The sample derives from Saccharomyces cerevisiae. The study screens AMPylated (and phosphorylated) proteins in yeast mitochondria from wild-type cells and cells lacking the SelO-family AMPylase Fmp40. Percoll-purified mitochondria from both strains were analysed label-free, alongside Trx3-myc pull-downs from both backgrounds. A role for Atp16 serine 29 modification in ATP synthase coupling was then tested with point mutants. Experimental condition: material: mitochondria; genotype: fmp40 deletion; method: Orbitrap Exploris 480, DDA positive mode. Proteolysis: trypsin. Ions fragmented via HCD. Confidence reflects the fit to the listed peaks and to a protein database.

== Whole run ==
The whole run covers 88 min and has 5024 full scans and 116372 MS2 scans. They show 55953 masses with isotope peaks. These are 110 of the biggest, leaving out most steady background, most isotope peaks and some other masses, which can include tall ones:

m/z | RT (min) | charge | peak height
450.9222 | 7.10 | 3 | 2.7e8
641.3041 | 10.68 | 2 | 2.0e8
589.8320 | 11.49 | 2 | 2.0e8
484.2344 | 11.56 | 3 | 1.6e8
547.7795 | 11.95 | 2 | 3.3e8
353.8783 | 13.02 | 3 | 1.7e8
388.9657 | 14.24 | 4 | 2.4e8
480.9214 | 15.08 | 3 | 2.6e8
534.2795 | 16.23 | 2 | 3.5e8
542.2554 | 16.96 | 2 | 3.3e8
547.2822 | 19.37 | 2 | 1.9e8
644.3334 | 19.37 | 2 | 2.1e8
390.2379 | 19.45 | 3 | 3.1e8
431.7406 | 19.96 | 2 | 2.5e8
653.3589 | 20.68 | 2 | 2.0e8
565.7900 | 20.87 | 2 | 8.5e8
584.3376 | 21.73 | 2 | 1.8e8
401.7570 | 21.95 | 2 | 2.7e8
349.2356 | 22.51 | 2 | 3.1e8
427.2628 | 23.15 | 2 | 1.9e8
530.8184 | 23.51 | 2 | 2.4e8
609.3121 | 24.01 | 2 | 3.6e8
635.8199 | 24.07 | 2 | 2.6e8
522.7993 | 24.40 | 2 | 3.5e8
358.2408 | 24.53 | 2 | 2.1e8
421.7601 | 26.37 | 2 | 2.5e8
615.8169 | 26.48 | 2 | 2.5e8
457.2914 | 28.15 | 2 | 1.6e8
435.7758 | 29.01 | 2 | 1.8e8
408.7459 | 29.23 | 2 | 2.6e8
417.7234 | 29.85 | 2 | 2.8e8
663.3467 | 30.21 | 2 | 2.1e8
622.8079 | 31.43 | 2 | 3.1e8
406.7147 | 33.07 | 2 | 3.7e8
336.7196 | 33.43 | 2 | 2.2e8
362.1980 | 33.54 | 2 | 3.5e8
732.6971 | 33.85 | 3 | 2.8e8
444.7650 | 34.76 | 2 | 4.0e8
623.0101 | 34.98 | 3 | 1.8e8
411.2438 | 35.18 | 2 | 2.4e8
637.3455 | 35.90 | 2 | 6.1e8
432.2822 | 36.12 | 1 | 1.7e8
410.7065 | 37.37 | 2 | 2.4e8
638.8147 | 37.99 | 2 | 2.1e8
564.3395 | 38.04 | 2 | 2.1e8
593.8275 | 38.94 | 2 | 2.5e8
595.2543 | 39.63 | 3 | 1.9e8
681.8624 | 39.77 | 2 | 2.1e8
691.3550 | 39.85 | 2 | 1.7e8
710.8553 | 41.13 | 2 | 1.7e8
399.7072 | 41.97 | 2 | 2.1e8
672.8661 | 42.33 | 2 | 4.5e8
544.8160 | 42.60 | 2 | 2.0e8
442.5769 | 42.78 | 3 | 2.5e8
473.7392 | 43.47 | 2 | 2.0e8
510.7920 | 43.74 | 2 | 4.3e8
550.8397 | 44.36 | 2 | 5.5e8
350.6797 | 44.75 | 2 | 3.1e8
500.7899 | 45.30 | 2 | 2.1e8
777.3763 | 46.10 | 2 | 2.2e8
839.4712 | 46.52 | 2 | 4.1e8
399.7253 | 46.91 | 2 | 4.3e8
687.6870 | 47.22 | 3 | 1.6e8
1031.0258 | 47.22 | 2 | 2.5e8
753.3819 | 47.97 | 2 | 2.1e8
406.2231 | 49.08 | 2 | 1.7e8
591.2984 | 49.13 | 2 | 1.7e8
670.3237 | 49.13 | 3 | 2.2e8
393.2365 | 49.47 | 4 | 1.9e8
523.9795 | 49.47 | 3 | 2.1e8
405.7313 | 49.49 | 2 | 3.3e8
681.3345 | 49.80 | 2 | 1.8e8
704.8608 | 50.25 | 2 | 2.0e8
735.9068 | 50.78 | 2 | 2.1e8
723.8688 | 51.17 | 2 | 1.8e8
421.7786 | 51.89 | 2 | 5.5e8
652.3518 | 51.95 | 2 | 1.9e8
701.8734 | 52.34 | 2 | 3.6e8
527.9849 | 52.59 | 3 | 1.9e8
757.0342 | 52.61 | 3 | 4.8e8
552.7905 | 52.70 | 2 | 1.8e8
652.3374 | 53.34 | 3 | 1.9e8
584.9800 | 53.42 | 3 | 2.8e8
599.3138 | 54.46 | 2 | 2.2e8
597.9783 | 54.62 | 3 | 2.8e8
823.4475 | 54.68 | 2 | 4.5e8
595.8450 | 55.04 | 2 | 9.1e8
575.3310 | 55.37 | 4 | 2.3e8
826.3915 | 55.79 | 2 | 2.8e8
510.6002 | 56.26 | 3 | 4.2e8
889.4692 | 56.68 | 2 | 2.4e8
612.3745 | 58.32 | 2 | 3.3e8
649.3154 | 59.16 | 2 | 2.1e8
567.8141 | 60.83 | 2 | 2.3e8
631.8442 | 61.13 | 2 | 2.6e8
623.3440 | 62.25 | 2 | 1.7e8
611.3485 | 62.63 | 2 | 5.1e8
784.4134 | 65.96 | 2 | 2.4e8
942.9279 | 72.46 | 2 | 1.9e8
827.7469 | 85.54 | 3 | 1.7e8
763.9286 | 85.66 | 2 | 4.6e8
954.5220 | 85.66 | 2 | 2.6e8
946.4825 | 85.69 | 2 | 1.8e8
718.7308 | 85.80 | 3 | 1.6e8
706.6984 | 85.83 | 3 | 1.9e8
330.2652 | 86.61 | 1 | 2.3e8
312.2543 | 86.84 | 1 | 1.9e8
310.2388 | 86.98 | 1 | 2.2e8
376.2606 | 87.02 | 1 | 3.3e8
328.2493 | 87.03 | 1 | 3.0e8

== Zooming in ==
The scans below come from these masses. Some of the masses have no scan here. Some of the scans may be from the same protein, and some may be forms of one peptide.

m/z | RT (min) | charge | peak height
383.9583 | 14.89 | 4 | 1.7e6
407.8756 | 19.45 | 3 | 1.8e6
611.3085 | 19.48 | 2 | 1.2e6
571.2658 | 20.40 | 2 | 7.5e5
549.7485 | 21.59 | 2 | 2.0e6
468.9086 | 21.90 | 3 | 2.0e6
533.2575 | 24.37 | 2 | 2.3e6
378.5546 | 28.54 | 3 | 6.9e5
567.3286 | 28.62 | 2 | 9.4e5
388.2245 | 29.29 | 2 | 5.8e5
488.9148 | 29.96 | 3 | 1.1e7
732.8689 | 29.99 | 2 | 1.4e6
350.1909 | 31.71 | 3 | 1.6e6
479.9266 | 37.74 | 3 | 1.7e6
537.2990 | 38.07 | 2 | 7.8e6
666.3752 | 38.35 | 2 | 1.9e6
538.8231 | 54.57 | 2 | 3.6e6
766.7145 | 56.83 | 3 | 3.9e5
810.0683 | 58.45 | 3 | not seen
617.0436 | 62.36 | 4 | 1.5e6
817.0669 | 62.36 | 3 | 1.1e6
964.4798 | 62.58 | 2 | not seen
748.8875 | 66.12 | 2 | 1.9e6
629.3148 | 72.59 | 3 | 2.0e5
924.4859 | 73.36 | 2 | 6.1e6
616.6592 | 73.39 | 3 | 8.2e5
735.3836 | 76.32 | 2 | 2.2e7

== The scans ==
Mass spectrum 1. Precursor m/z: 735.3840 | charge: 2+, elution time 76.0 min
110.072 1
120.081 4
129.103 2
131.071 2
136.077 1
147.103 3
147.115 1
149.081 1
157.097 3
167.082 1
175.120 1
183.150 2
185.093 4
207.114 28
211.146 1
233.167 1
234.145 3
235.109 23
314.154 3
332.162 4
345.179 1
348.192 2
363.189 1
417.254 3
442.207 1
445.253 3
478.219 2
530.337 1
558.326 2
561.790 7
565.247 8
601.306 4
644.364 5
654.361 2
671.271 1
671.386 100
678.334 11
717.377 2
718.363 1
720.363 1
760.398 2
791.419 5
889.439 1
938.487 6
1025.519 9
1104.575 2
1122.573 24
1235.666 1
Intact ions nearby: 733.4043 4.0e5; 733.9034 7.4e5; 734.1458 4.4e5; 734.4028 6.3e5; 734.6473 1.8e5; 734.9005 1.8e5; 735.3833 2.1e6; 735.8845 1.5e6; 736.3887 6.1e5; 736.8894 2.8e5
Interpreted peaks: 147.115 [y1], 234.145 [y2], 363.189 [y3], 478.219 [y4], 565.247 [y5], 678.334 [y6], 791.419 [y7], 938.487 [y8], 1025.519 [y9], 1122.573 [y10], 561.790 [y10 2+], 1235.666 [y11], 235.109 [b2], 348.192 [b3], 129.103 [y1-H2O], 345.179 [y3-H2O], 207.114 [a2], 157.097 [internal PS-CO], 167.082 [internal PS-H2O], 183.150 [internal LP-CO], 185.093 [internal PS], 211.146 [internal LP], 314.154 [internal PSF-H2O], 332.162 [internal PSF], 120.081 [imm(F)]
Likeliest peptide: SFLPSFILSDESK
Confidence: almost certain
Protein: Mitochondrial import receptor subunit TOM7 (TOM7, P53507)

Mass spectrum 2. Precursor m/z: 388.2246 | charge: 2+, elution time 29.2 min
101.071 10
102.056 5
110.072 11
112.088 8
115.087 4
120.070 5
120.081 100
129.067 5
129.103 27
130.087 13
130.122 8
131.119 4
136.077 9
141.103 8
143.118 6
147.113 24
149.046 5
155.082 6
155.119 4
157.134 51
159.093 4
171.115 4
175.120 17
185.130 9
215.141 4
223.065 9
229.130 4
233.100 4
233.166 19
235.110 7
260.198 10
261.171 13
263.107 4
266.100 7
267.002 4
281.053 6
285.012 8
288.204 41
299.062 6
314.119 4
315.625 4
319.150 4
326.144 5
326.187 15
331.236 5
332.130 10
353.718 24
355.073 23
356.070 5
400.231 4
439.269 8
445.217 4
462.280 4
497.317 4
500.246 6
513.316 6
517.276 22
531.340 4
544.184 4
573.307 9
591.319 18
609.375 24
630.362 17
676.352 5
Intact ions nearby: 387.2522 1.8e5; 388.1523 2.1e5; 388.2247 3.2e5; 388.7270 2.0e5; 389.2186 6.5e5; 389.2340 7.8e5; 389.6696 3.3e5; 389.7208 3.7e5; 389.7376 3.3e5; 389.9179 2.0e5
Interpreted peaks: 147.113 [y1], 260.198 [y2], 331.236 [y3], 462.280 [y4], 591.319 [y5], 185.130 [b2], 445.217 [b4], 129.103 [y1-H2O], 130.087 [y1-NH3], 573.307 [y5-H2O], 157.134 [a2], 314.119 [internal EMA-H2O], 332.130 [internal EMA], 102.056 [imm(E)]
Likeliest peptide: AIEMALK
Confidence: almost certain
Protein: 3-oxoacyl-[acyl-carrier-protein] synthase homolog (CEM1, P39525)

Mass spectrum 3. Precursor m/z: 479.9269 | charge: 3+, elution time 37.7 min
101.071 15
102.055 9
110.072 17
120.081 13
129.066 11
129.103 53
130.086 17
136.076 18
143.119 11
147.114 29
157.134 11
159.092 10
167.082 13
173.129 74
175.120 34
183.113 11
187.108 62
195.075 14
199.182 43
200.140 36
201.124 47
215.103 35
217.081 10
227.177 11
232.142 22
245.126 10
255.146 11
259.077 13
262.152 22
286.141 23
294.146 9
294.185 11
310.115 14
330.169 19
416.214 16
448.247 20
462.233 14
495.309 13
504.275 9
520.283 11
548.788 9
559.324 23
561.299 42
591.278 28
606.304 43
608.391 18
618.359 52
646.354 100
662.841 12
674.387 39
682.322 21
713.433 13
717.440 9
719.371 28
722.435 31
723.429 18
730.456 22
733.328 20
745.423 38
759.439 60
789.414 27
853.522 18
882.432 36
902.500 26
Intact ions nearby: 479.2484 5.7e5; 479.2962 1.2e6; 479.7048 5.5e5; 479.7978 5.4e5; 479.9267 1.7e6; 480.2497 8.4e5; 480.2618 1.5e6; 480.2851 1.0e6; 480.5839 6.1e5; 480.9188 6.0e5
Interpreted peaks: 175.120 [y1], 262.152 [y2], 462.233 [y4], 591.278 [y5], 719.371 [y6], 882.432 [y7], 606.304 [y10 2+], 662.841 [y11 2+], 227.177 [b2], 245.126 [y2-NH3], 199.182 [a2], 102.055 [imm(E)], 136.076 [imm(Y)]
Likeliest peptide: ILTDIYKEAESR
Confidence: almost certain
Protein: Mitochondrial fission 1 protein (FIS1, P40515)

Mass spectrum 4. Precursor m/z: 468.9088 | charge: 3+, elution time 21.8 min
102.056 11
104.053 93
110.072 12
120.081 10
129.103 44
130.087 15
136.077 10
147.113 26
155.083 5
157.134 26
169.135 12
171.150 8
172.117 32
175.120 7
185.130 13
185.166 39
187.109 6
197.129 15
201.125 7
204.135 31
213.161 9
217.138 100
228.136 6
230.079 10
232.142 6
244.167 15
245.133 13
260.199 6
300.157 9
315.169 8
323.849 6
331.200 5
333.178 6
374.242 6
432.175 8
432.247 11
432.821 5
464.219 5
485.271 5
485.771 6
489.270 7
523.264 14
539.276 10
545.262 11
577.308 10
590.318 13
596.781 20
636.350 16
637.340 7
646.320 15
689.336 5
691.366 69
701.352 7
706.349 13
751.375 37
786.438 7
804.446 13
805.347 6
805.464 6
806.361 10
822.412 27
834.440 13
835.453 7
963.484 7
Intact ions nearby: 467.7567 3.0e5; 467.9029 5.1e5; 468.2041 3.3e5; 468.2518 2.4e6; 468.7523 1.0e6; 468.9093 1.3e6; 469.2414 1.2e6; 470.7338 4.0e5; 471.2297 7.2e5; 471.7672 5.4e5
Interpreted peaks: 147.113 [y1], 204.135 [y2], 333.178 [y3], 464.219 [y4], 577.308 [y5], 706.349 [y6], 834.440 [y7], 963.484 [y8], 539.276 [y9 2+], 596.781 [y10 2+], 646.320 [y11 2+], 213.161 [b2], 129.103 [y1-H2O], 130.087 [y1-NH3], 187.109 [y2-NH3], 315.169 [y3-H2O], 185.166 [a2], 102.056 [imm(E)], 104.053 [imm(M)]
Likeliest peptide: IVDNEKELMEGK
Confidence: almost certain
Protein: ATPase synthesis protein 25, mitochondrial (ATP25, Q03153)

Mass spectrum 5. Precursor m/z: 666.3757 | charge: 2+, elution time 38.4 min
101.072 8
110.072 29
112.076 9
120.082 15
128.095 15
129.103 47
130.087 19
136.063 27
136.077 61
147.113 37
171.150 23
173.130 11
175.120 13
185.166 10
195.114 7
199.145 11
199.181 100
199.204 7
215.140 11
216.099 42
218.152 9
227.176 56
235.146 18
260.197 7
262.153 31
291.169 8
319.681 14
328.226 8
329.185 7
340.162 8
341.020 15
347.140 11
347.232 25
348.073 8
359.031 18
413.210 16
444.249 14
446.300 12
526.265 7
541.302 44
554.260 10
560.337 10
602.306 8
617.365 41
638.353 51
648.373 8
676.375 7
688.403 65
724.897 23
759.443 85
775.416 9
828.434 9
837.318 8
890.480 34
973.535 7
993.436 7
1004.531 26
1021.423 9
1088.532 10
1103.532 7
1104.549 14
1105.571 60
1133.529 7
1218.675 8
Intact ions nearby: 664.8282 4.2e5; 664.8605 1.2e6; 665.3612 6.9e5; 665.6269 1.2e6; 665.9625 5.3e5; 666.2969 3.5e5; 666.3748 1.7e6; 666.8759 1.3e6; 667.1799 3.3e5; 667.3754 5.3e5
Interpreted peaks: 147.113 [y1], 260.197 [y2], 347.232 [y3], 446.300 [y4], 560.337 [y5], 617.365 [y6], 688.403 [y7], 759.443 [y8], 890.480 [y9], 1004.531 [y10], 1105.571 [y11], 227.176 [b2], 328.226 [b3], 129.103 [y1-H2O], 130.087 [y1-NH3], 1088.532 [y11-NH3], 199.181 [a2], 215.140 [internal LT], 216.099 [internal TN], 329.185 [internal LTN], 347.140 [internal TNM]
Likeliest peptide: ILTNMAAGNVSIK
Confidence: almost certain
Protein: 3-oxoacyl-[acyl-carrier-protein] synthase homolog (CEM1, P39525)

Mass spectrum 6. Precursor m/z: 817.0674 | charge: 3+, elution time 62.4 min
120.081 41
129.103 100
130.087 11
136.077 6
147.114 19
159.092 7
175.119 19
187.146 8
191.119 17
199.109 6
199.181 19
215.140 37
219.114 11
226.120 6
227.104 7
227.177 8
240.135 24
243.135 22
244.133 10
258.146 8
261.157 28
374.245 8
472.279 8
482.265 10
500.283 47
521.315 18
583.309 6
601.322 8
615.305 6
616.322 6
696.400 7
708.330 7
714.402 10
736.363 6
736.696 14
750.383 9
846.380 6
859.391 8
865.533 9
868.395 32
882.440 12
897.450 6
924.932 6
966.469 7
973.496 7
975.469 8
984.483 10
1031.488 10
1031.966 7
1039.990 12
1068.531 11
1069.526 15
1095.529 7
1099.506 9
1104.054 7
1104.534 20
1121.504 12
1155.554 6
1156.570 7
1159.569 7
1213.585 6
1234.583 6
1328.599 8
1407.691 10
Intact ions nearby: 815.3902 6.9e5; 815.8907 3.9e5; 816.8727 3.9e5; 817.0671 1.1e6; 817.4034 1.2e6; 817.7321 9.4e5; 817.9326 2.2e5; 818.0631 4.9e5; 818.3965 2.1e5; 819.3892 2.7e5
Interpreted peaks: 147.114 [y1], 261.157 [y2], 374.245 [y3], 521.315 [y4], 750.383 [y6], 897.450 [y7], 984.483 [y8], 1121.504 [y9], 1234.583 [y10], 868.395 [y15 2+], 924.932 [y16 2+], 975.469 [y17 2+], 1039.990 [y18 2+], 1104.054 [y19 2+], 736.363 [y19 3+], 243.135 [b2], 500.283 [b4], 601.322 [b5], 714.402 [b6], 129.103 [y1-H2O], 130.087 [y1-NH3], 244.133 [y2-NH3], 966.469 [y8-H2O], 859.391 [y15-H2O 2+], 1031.488 [y18-NH3 2+], 1095.529 [y19-NH3 2+], 1159.569 [y20-H2O 2+], 482.265 [b4-H2O], 583.309 [b5-H2O], 696.400 [b6-H2O], 215.140 [a2], 472.279 [a4], 199.109 [internal PE-CO], 227.104 [internal PE], 240.135 [internal EK-H2O], 258.146 [internal EK], 615.305 [internal PESTSL], 120.081 [imm(F)], 736.696 [y19 3+ 13C]
Likeliest peptide: IEKETLPESTSLDSFNDFLNK and a sodium ion in place of a proton (+21.982 Da), position not fixed by the fragments
Confidence: highly likely
Protein: Mitochondrial acidic protein MAM33 (MAM33, P40513)

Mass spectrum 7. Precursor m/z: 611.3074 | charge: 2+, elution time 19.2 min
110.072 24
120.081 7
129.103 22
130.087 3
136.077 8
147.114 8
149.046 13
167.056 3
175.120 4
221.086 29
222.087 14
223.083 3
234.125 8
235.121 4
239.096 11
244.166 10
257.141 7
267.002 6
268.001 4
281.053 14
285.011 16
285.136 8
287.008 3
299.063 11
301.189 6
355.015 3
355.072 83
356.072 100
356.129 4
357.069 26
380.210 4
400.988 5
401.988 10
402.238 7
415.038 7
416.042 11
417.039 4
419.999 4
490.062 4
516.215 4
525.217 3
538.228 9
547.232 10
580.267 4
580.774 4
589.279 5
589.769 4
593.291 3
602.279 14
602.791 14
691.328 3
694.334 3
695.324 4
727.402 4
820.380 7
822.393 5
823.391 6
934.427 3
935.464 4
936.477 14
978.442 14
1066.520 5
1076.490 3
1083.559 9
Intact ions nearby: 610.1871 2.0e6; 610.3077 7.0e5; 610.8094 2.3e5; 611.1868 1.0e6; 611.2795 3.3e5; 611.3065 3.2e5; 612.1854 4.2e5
Interpreted peaks: 147.114 [y1], 244.166 [y2], 301.189 [y3], 402.238 [y4], 820.380 [b6], 978.442 [b8], 129.103 [y1-H2O], 130.087 [y1-NH3], 257.141 [y5-H2O 2+], 602.791 [precursor-NH3 2+], 120.081 [imm(F)]
Likeliest peptide: RFWNSETGPK
Confidence: highly likely
Protein: Mitochondrial pyruvate carrier 3 (MPC3, P53311)

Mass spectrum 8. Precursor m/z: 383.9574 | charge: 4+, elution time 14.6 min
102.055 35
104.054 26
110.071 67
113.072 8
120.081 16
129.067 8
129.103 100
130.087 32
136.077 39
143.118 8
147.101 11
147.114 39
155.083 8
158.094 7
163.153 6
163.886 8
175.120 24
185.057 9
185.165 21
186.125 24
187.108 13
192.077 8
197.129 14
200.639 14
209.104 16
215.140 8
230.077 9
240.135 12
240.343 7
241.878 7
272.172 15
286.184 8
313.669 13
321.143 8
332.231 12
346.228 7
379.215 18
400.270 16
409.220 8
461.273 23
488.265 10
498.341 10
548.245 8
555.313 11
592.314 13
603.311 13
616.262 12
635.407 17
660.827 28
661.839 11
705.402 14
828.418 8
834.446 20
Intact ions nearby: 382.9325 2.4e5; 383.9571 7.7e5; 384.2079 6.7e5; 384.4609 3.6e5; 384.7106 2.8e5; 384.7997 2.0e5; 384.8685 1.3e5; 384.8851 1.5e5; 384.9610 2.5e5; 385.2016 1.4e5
Against scan 4, this peptide measures about 128.10 Da heavier. Recurring here: scan 4's y1. Moved by the same mass: scan 4's y2 to 332.231 (y3 here), y3 to 461.273 (y4 here), y4 to 592.314 (y5 here), y5 to 705.402 (y6 here), y6 to 834.446 (y7 here).
Interpreted peaks: 147.114 [y1], 332.231 [y3], 461.273 [y4], 592.314 [y5], 705.402 [y6], 834.446 [y7], 603.311 [y10 2+], 660.827 [y11 2+], 828.418 [b7], 129.103 [y1-H2O], 130.087 [y1-NH3], 185.165 [a2], 102.055 [imm(E)], 104.054 [imm(M)]
Likeliest peptide: IVDNEKELMEGKK
Confidence: almost certain
Protein: ATPase synthesis protein 25, mitochondrial (ATP25, Q03153)

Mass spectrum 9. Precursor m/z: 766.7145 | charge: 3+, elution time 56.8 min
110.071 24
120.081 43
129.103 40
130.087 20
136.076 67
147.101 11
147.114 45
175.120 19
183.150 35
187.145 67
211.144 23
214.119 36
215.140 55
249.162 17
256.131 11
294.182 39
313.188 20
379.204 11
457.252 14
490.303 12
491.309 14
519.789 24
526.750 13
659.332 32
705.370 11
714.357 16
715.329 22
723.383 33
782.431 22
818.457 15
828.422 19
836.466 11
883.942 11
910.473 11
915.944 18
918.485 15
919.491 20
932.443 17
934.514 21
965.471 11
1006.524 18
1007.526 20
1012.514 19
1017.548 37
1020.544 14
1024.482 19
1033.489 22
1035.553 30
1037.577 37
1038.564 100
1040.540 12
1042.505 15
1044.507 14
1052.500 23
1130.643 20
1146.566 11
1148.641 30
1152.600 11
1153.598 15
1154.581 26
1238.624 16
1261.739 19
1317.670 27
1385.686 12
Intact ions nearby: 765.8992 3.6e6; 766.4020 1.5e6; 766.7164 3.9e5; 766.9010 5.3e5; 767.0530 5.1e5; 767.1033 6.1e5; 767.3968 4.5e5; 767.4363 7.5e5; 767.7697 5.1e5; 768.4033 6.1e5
Interpreted peaks: 147.114 [y1], 932.443 [y8], 1033.489 [y9], 1146.566 [y10], 1052.500 [b9], 526.750 [b9 2+], 129.103 [y1-H2O], 130.087 [y1-NH3], 110.071 [imm(H)]
Likeliest peptide: M[Oxidation]PHTLNLDNVLTLENNEADK selected as M+1
Confidence: more likely than not
Protein: 3-oxoacyl-[acyl-carrier-protein] synthase homolog (CEM1, P39525), if the peptide is right

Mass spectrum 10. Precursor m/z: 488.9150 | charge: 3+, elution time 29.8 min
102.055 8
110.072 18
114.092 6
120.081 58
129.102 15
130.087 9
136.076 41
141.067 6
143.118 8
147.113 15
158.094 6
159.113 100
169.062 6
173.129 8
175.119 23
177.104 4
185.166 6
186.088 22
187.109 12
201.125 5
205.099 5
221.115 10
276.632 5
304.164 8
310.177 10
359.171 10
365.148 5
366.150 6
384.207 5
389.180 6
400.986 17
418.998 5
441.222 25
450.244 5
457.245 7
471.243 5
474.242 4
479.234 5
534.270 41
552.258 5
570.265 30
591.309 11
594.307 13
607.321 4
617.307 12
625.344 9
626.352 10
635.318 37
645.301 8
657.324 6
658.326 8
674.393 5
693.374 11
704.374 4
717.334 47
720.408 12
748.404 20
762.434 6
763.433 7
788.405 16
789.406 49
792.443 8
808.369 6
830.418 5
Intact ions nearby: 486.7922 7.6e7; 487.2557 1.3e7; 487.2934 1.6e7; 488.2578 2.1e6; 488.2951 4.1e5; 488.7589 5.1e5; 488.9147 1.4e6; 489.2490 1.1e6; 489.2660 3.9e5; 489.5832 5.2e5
Interpreted peaks: 175.119 [y1], 304.164 [y2], 441.222 [y3], 221.115 [y3 2+], 570.265 [y4], 717.334 [y5], 359.171 [y5 2+], 830.418 [y6], 534.270 [b4], 635.318 [b5], 748.404 [b6], 158.094 [y1-NH3], 552.258 [y4-H2O], 276.632 [y4-H2O 2+], 617.307 [b5-H2O], 607.321 [a5], 720.408 [a6], 102.055 [imm(E)], 110.072 [imm(H)], 120.081 [imm(F)], 136.076 [imm(Y)]
Likeliest peptide: RYVDTLFEHER
Confidence: almost certain
Protein: Mitochondrial fission 1 protein (FIS1, P40515)

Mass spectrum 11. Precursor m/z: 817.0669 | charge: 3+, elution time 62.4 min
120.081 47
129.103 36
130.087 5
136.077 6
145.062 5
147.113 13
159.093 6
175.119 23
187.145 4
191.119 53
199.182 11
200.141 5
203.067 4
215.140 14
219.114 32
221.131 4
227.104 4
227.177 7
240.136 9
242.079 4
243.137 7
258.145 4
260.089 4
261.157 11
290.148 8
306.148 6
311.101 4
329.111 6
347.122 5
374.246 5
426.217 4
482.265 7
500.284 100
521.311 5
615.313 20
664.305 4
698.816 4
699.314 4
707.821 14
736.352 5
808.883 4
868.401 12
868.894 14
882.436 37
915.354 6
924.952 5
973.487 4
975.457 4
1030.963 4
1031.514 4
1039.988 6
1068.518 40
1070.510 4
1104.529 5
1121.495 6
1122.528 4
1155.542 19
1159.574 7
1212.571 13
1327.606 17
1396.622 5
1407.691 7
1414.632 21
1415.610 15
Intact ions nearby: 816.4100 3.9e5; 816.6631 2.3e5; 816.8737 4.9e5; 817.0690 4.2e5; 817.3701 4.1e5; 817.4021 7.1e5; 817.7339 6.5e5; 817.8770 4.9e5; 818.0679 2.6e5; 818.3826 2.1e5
Same precursor as scan 6 and at about the same time. A modification may sit on another residue here, which would move the fragments between the two sites. Recurring here: scan 6's y1, y2, y3, y4, y15 2+, y16 2+, y17 2+ and y18 2+.
Interpreted peaks: 147.113 [y1], 261.157 [y2], 374.246 [y3], 521.311 [y4], 1212.571 [y10], 868.401 [y15 2+], 924.952 [y16 2+], 975.457 [y17 2+], 1039.988 [y18 2+], 243.137 [b2], 500.284 [b4], 129.103 [y1-H2O], 130.087 [y1-NH3], 1030.963 [y18-H2O 2+], 1159.574 [y20-H2O 2+], 482.265 [b4-H2O], 1031.514 [b9-H2O], 215.140 [a2], 120.081 [imm(F)]
Likeliest peptide: IEKETLPESTSLDSFNDFLNK and a sodium ion in place of a proton (+21.982 Da), position not fixed by the fragments
Confidence: highly likely
Protein: Mitochondrial acidic protein MAM33 (MAM33, P40513)

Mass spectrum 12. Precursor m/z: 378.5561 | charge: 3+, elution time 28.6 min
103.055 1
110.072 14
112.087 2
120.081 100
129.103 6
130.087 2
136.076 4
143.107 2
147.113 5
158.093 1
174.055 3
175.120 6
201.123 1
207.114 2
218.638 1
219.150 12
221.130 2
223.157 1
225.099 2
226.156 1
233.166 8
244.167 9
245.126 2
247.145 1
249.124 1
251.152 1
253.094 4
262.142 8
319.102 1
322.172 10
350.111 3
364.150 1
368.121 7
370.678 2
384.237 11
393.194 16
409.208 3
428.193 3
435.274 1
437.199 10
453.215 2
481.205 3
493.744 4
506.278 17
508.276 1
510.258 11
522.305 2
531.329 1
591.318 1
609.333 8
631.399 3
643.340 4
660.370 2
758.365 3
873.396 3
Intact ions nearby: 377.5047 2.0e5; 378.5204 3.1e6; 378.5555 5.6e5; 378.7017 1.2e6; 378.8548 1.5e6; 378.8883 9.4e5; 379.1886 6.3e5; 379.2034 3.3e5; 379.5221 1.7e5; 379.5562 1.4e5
Interpreted peaks: 147.113 [y1], 244.167 [y2], 384.237 [b3], 129.103 [y1-H2O], 130.087 [y1-NH3], 226.156 [y2-H2O], 112.087 [imm(R-NH3)], 120.081 [imm(F)], 136.076 [imm(Y)]
Likeliest peptide: RINPYFVPK
Confidence: highly likely
Protein: 3-oxoacyl-[acyl-carrier-protein] synthase homolog (CEM1, P39525)

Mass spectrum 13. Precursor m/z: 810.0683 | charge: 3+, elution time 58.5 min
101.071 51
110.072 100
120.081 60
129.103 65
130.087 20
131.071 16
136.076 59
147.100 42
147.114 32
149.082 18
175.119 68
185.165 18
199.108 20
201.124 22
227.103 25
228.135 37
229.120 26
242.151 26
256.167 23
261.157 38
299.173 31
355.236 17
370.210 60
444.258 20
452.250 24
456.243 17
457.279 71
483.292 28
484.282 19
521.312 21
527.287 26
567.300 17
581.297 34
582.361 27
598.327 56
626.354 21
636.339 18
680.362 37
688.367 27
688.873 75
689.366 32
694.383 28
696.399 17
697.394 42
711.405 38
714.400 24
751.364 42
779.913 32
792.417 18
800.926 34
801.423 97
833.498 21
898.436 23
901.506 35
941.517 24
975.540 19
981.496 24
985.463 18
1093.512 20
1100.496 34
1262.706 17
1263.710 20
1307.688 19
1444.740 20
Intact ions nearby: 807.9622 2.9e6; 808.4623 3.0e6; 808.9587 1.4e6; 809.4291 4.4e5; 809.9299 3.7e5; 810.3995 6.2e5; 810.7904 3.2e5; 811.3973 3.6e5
Against scan 11, this peptide measures about 21.00 Da lighter. Shared peaks include scan 11's y1, y2 and y4.
Interpreted peaks: 147.114 [y1], 261.157 [y2], 521.312 [y4], 636.339 [y5], 751.364 [y6], 898.436 [y7], 985.463 [y8], 1100.496 [y9], 129.103 [y1-H2O], 130.087 [y1-NH3], 696.399 [b6-H2O], 120.081 [imm(F)]
Likeliest peptide: IEKETLPESTSLDSFN[Deamidated]DFLNK
Confidence: almost certain
Protein: Mitochondrial acidic protein MAM33 (MAM33, P40513)

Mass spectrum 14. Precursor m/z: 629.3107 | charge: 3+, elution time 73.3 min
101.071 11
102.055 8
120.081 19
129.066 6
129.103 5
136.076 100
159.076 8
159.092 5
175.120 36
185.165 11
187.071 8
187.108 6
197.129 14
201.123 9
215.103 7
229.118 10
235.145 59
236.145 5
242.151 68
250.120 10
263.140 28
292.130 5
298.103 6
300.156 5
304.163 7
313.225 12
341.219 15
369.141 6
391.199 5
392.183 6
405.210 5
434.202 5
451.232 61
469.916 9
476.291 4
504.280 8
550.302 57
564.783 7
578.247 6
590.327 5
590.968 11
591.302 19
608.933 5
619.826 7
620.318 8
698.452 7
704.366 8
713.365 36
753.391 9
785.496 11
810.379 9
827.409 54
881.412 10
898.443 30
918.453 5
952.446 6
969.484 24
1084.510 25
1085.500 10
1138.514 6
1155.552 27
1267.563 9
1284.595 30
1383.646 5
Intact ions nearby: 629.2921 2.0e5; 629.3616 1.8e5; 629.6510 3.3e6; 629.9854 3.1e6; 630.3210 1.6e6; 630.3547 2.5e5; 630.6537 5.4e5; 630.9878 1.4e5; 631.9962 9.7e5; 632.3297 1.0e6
Interpreted peaks: none
Likeliest peptide: not identified

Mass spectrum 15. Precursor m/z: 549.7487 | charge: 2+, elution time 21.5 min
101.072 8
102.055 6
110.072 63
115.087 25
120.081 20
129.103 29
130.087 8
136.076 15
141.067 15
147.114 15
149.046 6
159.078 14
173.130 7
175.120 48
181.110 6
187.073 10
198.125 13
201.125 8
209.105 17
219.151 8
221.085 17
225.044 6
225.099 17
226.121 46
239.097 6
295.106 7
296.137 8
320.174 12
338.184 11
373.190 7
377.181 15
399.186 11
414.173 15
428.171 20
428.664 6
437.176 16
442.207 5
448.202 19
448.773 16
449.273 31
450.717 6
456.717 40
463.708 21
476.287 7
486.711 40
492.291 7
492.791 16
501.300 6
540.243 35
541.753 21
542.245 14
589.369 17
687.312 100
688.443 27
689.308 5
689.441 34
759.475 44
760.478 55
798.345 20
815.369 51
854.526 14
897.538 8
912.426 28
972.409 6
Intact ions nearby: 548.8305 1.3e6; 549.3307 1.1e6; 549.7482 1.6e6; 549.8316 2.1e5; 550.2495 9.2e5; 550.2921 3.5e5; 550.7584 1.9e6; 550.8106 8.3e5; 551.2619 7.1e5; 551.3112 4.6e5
Interpreted peaks: 175.120 [y1], 377.181 [y3], 540.243 [y4], 687.312 [y5], 815.369 [y6], 912.426 [y7], 456.717 [y7 2+], 187.073 [b2], 798.345 [y6-NH3], 399.186 [y6-H2O 2+], 448.202 [y7-NH3 2+], 159.078 [a2], 373.190 [internal PQF], 101.072 [imm(Q)], 120.081 [imm(F)], 136.076 [imm(Y)]
Likeliest peptide: ADPQFYSDR
Confidence: almost certain
Protein: ATPase synthesis protein 25, mitochondrial (ATP25, Q03153)

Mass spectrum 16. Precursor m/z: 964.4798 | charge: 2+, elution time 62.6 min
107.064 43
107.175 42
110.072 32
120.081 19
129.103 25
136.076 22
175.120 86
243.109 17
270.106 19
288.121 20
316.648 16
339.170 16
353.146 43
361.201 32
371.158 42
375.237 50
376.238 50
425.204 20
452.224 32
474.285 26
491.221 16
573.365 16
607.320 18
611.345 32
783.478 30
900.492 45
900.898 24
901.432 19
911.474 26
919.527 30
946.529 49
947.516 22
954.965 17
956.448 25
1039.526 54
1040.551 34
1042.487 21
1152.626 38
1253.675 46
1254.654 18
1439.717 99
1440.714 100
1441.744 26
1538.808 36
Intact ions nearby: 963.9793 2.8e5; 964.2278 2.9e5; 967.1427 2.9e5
Interpreted peaks: 175.120 [y1], 361.201 [y2], 474.285 [y3], 611.345 [y4], 911.474 [y6], 1039.526 [y7], 1152.626 [y8], 1253.675 [y9], 1439.717 [y11], 1538.808 [y12], 288.121 [b3], 270.106 [b3-H2O], 371.158 [b4-H2O], 954.965 [precursor-H2O 2+], 243.109 [internal QN], 110.072 [imm(H)], 1440.714 [y11 13C]
Likeliest peptide: EGTTVGETIQNWHLWR selected as M+1
Confidence: almost certain
Protein: Altered inheritance rate of mitochondria protein 25 (AIM25, P47140)

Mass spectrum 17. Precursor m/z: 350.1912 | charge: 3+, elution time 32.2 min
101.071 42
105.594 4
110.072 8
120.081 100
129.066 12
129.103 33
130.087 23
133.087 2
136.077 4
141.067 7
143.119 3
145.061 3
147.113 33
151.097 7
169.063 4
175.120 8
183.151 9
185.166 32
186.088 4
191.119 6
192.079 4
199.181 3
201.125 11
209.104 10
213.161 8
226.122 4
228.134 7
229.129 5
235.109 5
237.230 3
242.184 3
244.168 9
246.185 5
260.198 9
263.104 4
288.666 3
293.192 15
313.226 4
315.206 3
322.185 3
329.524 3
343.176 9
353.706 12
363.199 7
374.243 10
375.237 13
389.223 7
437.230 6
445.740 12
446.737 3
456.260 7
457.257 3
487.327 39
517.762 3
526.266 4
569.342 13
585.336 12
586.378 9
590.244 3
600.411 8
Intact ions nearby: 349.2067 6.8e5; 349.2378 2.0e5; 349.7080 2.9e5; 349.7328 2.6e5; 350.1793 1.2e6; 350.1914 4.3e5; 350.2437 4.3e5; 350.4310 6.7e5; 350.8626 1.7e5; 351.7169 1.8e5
Interpreted peaks: none
Likeliest peptide: no peptide assigned

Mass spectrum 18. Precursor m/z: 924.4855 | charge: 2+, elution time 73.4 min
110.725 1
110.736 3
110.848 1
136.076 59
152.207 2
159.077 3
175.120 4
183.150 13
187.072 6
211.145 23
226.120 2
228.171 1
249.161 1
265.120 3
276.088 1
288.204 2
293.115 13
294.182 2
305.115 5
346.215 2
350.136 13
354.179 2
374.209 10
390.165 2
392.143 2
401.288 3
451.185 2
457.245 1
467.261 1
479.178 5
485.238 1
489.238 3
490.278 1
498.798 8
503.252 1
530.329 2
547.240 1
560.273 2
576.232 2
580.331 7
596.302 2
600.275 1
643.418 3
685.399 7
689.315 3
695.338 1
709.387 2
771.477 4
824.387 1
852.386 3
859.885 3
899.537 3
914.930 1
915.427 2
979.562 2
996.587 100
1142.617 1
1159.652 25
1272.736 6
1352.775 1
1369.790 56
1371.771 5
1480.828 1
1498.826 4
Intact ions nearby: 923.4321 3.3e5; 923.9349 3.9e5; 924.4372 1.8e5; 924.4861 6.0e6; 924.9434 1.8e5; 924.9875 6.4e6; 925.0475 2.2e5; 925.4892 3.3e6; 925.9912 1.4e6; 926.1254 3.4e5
Interpreted peaks: 175.120 [y1], 288.204 [y2], 401.288 [y3], 530.329 [y4], 643.418 [y5], 771.477 [y6], 899.537 [y7], 996.587 [y8], 498.798 [y8 2+], 1159.652 [y9], 580.331 [y9 2+], 1272.736 [y10], 1369.790 [y11], 685.399 [y11 2+], 1498.826 [y12], 187.072 [b2], 350.136 [b3], 479.178 [b4], 576.232 [b5], 689.315 [b6], 852.386 [b7], 979.562 [y8-NH3], 1142.617 [y9-NH3], 1480.828 [y12-H2O], 159.077 [a2], 451.185 [a4], 824.387 [a7], 183.150 [internal PL-CO], 211.145 [internal PL], 226.120 [internal PQ], 265.120 [internal YE-CO], 293.115 [internal YE], 354.179 [internal PQQ], 374.209 [internal PLY], 390.165 [internal YEP], 467.261 [internal PQQL], 503.252 [internal YEPL], 596.302 [internal PQQLE], 709.387 [internal PQQLEI], 136.076 [imm(Y)]
Likeliest peptide: DAYEPLYPQQLEILR
Confidence: almost certain
Protein: Mitochondrial fission 1 protein (FIS1, P40515)

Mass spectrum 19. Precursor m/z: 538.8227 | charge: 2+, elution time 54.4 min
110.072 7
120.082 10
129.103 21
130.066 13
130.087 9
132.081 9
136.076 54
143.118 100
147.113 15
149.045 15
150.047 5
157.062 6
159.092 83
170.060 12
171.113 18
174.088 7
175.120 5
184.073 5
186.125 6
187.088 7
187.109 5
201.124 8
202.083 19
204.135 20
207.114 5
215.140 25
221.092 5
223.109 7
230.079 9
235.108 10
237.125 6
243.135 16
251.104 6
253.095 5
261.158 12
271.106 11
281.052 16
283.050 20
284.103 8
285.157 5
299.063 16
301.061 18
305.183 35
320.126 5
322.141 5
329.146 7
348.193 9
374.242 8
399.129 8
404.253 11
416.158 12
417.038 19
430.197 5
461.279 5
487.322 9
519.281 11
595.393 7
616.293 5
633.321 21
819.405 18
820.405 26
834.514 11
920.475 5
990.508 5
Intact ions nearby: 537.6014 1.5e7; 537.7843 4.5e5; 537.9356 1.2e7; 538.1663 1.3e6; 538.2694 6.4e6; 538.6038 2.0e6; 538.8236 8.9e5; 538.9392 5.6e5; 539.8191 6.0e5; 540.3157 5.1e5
Interpreted peaks: 147.113 [y1], 261.158 [y2], 374.242 [y3], 487.322 [y4], 834.514 [y7], 243.135 [b2], 129.103 [y1-H2O], 130.087 [y1-NH3], 215.140 [a2], 136.076 [imm(Y)]
Likeliest peptide: LEYAILLNK
Confidence: almost certain
Protein: ATPase synthesis protein 25, mitochondrial (ATP25, Q03153)

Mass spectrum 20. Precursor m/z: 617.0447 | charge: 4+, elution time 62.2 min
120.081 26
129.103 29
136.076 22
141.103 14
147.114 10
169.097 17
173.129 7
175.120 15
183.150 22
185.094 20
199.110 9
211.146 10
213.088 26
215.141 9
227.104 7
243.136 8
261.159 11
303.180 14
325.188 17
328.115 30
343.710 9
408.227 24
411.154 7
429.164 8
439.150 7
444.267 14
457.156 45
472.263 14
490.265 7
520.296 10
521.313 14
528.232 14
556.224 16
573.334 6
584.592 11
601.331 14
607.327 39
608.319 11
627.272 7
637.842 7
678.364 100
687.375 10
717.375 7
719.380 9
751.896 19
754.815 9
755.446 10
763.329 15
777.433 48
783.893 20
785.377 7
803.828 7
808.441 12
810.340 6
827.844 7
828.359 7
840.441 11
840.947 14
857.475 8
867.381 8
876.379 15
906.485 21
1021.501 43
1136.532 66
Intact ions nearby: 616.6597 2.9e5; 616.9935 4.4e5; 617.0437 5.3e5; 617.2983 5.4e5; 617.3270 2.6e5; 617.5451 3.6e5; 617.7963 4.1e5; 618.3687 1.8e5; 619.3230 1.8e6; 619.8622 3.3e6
Interpreted peaks: 147.114 [y1], 261.159 [y2], 521.313 [y4], 763.329 [y13 2+], 827.844 [y14 2+], 876.379 [y15 2+], 243.136 [b2], 601.331 [b5], 608.319 [b11 2+], 129.103 [y1-H2O], 754.815 [y13-NH3 2+], 867.381 [y15-H2O 2+], 215.141 [a2], 120.081 [imm(F)]
Likeliest peptide: IEKETLPESTSLDSFNDFLNK with a potassium ion in place of a proton (+37.956 Da); the site is not settled
Confidence: about even
Protein: Mitochondrial acidic protein MAM33 (MAM33, P40513), if the peptide is right

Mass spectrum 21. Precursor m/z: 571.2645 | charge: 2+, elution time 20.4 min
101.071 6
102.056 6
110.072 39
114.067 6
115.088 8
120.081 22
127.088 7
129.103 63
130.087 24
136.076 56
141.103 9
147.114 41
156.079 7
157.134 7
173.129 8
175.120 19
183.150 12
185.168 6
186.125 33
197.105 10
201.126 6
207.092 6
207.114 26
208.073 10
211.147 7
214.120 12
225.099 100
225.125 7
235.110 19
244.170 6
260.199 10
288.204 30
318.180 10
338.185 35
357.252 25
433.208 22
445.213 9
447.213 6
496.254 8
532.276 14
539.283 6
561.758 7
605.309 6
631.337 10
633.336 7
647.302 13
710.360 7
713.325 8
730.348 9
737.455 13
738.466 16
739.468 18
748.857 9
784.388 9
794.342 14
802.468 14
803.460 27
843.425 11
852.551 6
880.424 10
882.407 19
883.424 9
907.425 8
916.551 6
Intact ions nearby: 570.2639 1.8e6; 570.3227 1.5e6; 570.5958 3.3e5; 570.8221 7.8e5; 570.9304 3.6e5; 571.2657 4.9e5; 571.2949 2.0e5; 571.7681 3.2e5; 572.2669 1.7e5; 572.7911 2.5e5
Interpreted peaks: 147.114 [y1], 318.180 [y3], 433.208 [y4], 532.276 [y5], 647.302 [y6], 794.342 [y7], 907.425 [y8], 235.110 [b2], 129.103 [y1-H2O], 130.087 [y1-NH3], 843.425 [y8-CH4SO], 445.213 [y8-H2O 2+], 207.114 [a2], 136.076 [imm(Y)]
Likeliest peptide: YAIM[Oxidation]DVN[Deamidated]GNK
Confidence: highly likely
Protein: Altered inheritance rate of mitochondria protein 25 (AIM25, P47140)

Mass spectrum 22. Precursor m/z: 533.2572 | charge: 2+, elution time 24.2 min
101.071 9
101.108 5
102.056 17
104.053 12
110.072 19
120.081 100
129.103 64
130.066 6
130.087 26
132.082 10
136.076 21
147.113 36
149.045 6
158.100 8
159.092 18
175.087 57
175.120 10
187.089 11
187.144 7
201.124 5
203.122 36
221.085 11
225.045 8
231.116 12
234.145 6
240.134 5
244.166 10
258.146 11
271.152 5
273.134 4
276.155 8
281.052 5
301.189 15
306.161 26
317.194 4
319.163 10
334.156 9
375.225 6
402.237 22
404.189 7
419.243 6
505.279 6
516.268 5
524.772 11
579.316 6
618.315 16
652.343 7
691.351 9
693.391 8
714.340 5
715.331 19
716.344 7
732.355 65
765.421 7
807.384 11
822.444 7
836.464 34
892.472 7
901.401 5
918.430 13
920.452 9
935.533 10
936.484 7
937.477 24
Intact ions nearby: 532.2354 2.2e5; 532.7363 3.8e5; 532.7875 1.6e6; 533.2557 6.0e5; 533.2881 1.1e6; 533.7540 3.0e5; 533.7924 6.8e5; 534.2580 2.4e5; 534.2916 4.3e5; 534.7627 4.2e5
Compared with scan 7, this peptide measures about 156.10 Da lighter. The peaks in common include scan 7's y1, y2, y3 and y4.
Interpreted peaks: 147.113 [y1], 244.166 [y2], 301.189 [y3], 402.237 [y4], 618.315 [y6], 732.355 [y7], 918.430 [y8], 334.156 [b2], 129.103 [y1-H2O], 130.087 [y1-NH3], 714.340 [y7-H2O], 715.331 [y7-NH3], 306.161 [a2], 101.108 [imm(K)], 102.056 [imm(E)], 120.081 [imm(F)], 159.092 [imm(W)]
Likeliest peptide: FWNSETGPK
Confidence: almost certain
Protein: Mitochondrial pyruvate carrier 3 (MPC3, P53311)

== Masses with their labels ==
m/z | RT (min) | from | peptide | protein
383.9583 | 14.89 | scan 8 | IVDNEKELMEGKK | ATP25
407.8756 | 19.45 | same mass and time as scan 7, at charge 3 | RFWNSETGPK | MPC3
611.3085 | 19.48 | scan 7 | RFWNSETGPK | MPC3
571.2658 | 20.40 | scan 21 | YAIM[Oxidation]DVN[Deamidated]GNK | AIM25
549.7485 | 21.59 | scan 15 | ADPQFYSDR | ATP25
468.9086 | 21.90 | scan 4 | IVDNEKELMEGK | ATP25
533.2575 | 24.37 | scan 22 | FWNSETGPK | MPC3
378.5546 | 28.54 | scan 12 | RINPYFVPK | CEM1
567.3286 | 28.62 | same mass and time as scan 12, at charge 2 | RINPYFVPK | CEM1
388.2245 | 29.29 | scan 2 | AIEMALK | CEM1
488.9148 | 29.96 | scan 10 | RYVDTLFEHER | FIS1
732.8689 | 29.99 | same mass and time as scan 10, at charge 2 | RYVDTLFEHER | FIS1
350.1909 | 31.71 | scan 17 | unknown | -
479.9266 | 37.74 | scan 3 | ILTDIYKEAESR | FIS1
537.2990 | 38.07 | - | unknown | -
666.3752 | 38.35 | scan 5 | ILTNMAAGNVSIK | CEM1
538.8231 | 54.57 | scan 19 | LEYAILLNK | ATP25
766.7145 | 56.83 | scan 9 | M[Oxidation]PHTLNLDNVLTLENNEADK selected as M+1 (uncertain) | CEM1, if the peptide is right
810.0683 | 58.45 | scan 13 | IEKETLPESTSLDSFN[Deamidated]DFLNK | MAM33
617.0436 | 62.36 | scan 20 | IEKETLPESTSLDSFNDFLNK and a potassium ion in place of a proton (+37.956 Da), position not fixed by the fragments (only a guess) | MAM33, if the peptide is right
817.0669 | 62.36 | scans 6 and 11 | IEKETLPESTSLDSFNDFLNK plus a sodium ion in place of a proton (+21.982 Da), site not determined | MAM33
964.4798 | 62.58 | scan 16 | EGTTVGETIQNWHLWR selected as M+1 | AIM25
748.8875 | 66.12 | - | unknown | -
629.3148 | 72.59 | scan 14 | unknown | -
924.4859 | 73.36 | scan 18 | DAYEPLYPQQLEILR | FIS1
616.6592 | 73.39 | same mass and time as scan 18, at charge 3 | DAYEPLYPQQLEILR | FIS1
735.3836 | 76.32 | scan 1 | SFLPSFILSDESK | TOM7

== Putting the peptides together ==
- Scans 2, 5 and 12: 3 peptides of 3-oxoacyl-[acyl-carrier-protein] synthase homolog (CEM1, P39525). These scans cover residues 152-173 and 301-307 of its 442 residues. Scan 9 may belong here too.
- Scans 3, 10 and 18: 3 peptides of Mitochondrial fission 1 protein (FIS1, P40515). These scans cover residues 12-26, 64-75 and 98-108 of its 155 residues.
- Scans 4, 8, 15 and 19: 4 peptides of ATPase synthesis protein 25, mitochondrial (ATP25, Q03153). These scans cover residues 72-84 and 379-396 of its 612 residues.
- Scans 7 and 22: 2 peptides of Mitochondrial pyruvate carrier 3 (MPC3, P53311). These scans cover residues 12-21 of its 146 residues.
- Scans 16 and 21: 2 peptides of Altered inheritance rate of mitochondria protein 25 (AIM25, P47140). These scans cover residues 102-111 and 187-202 of its 327 residues.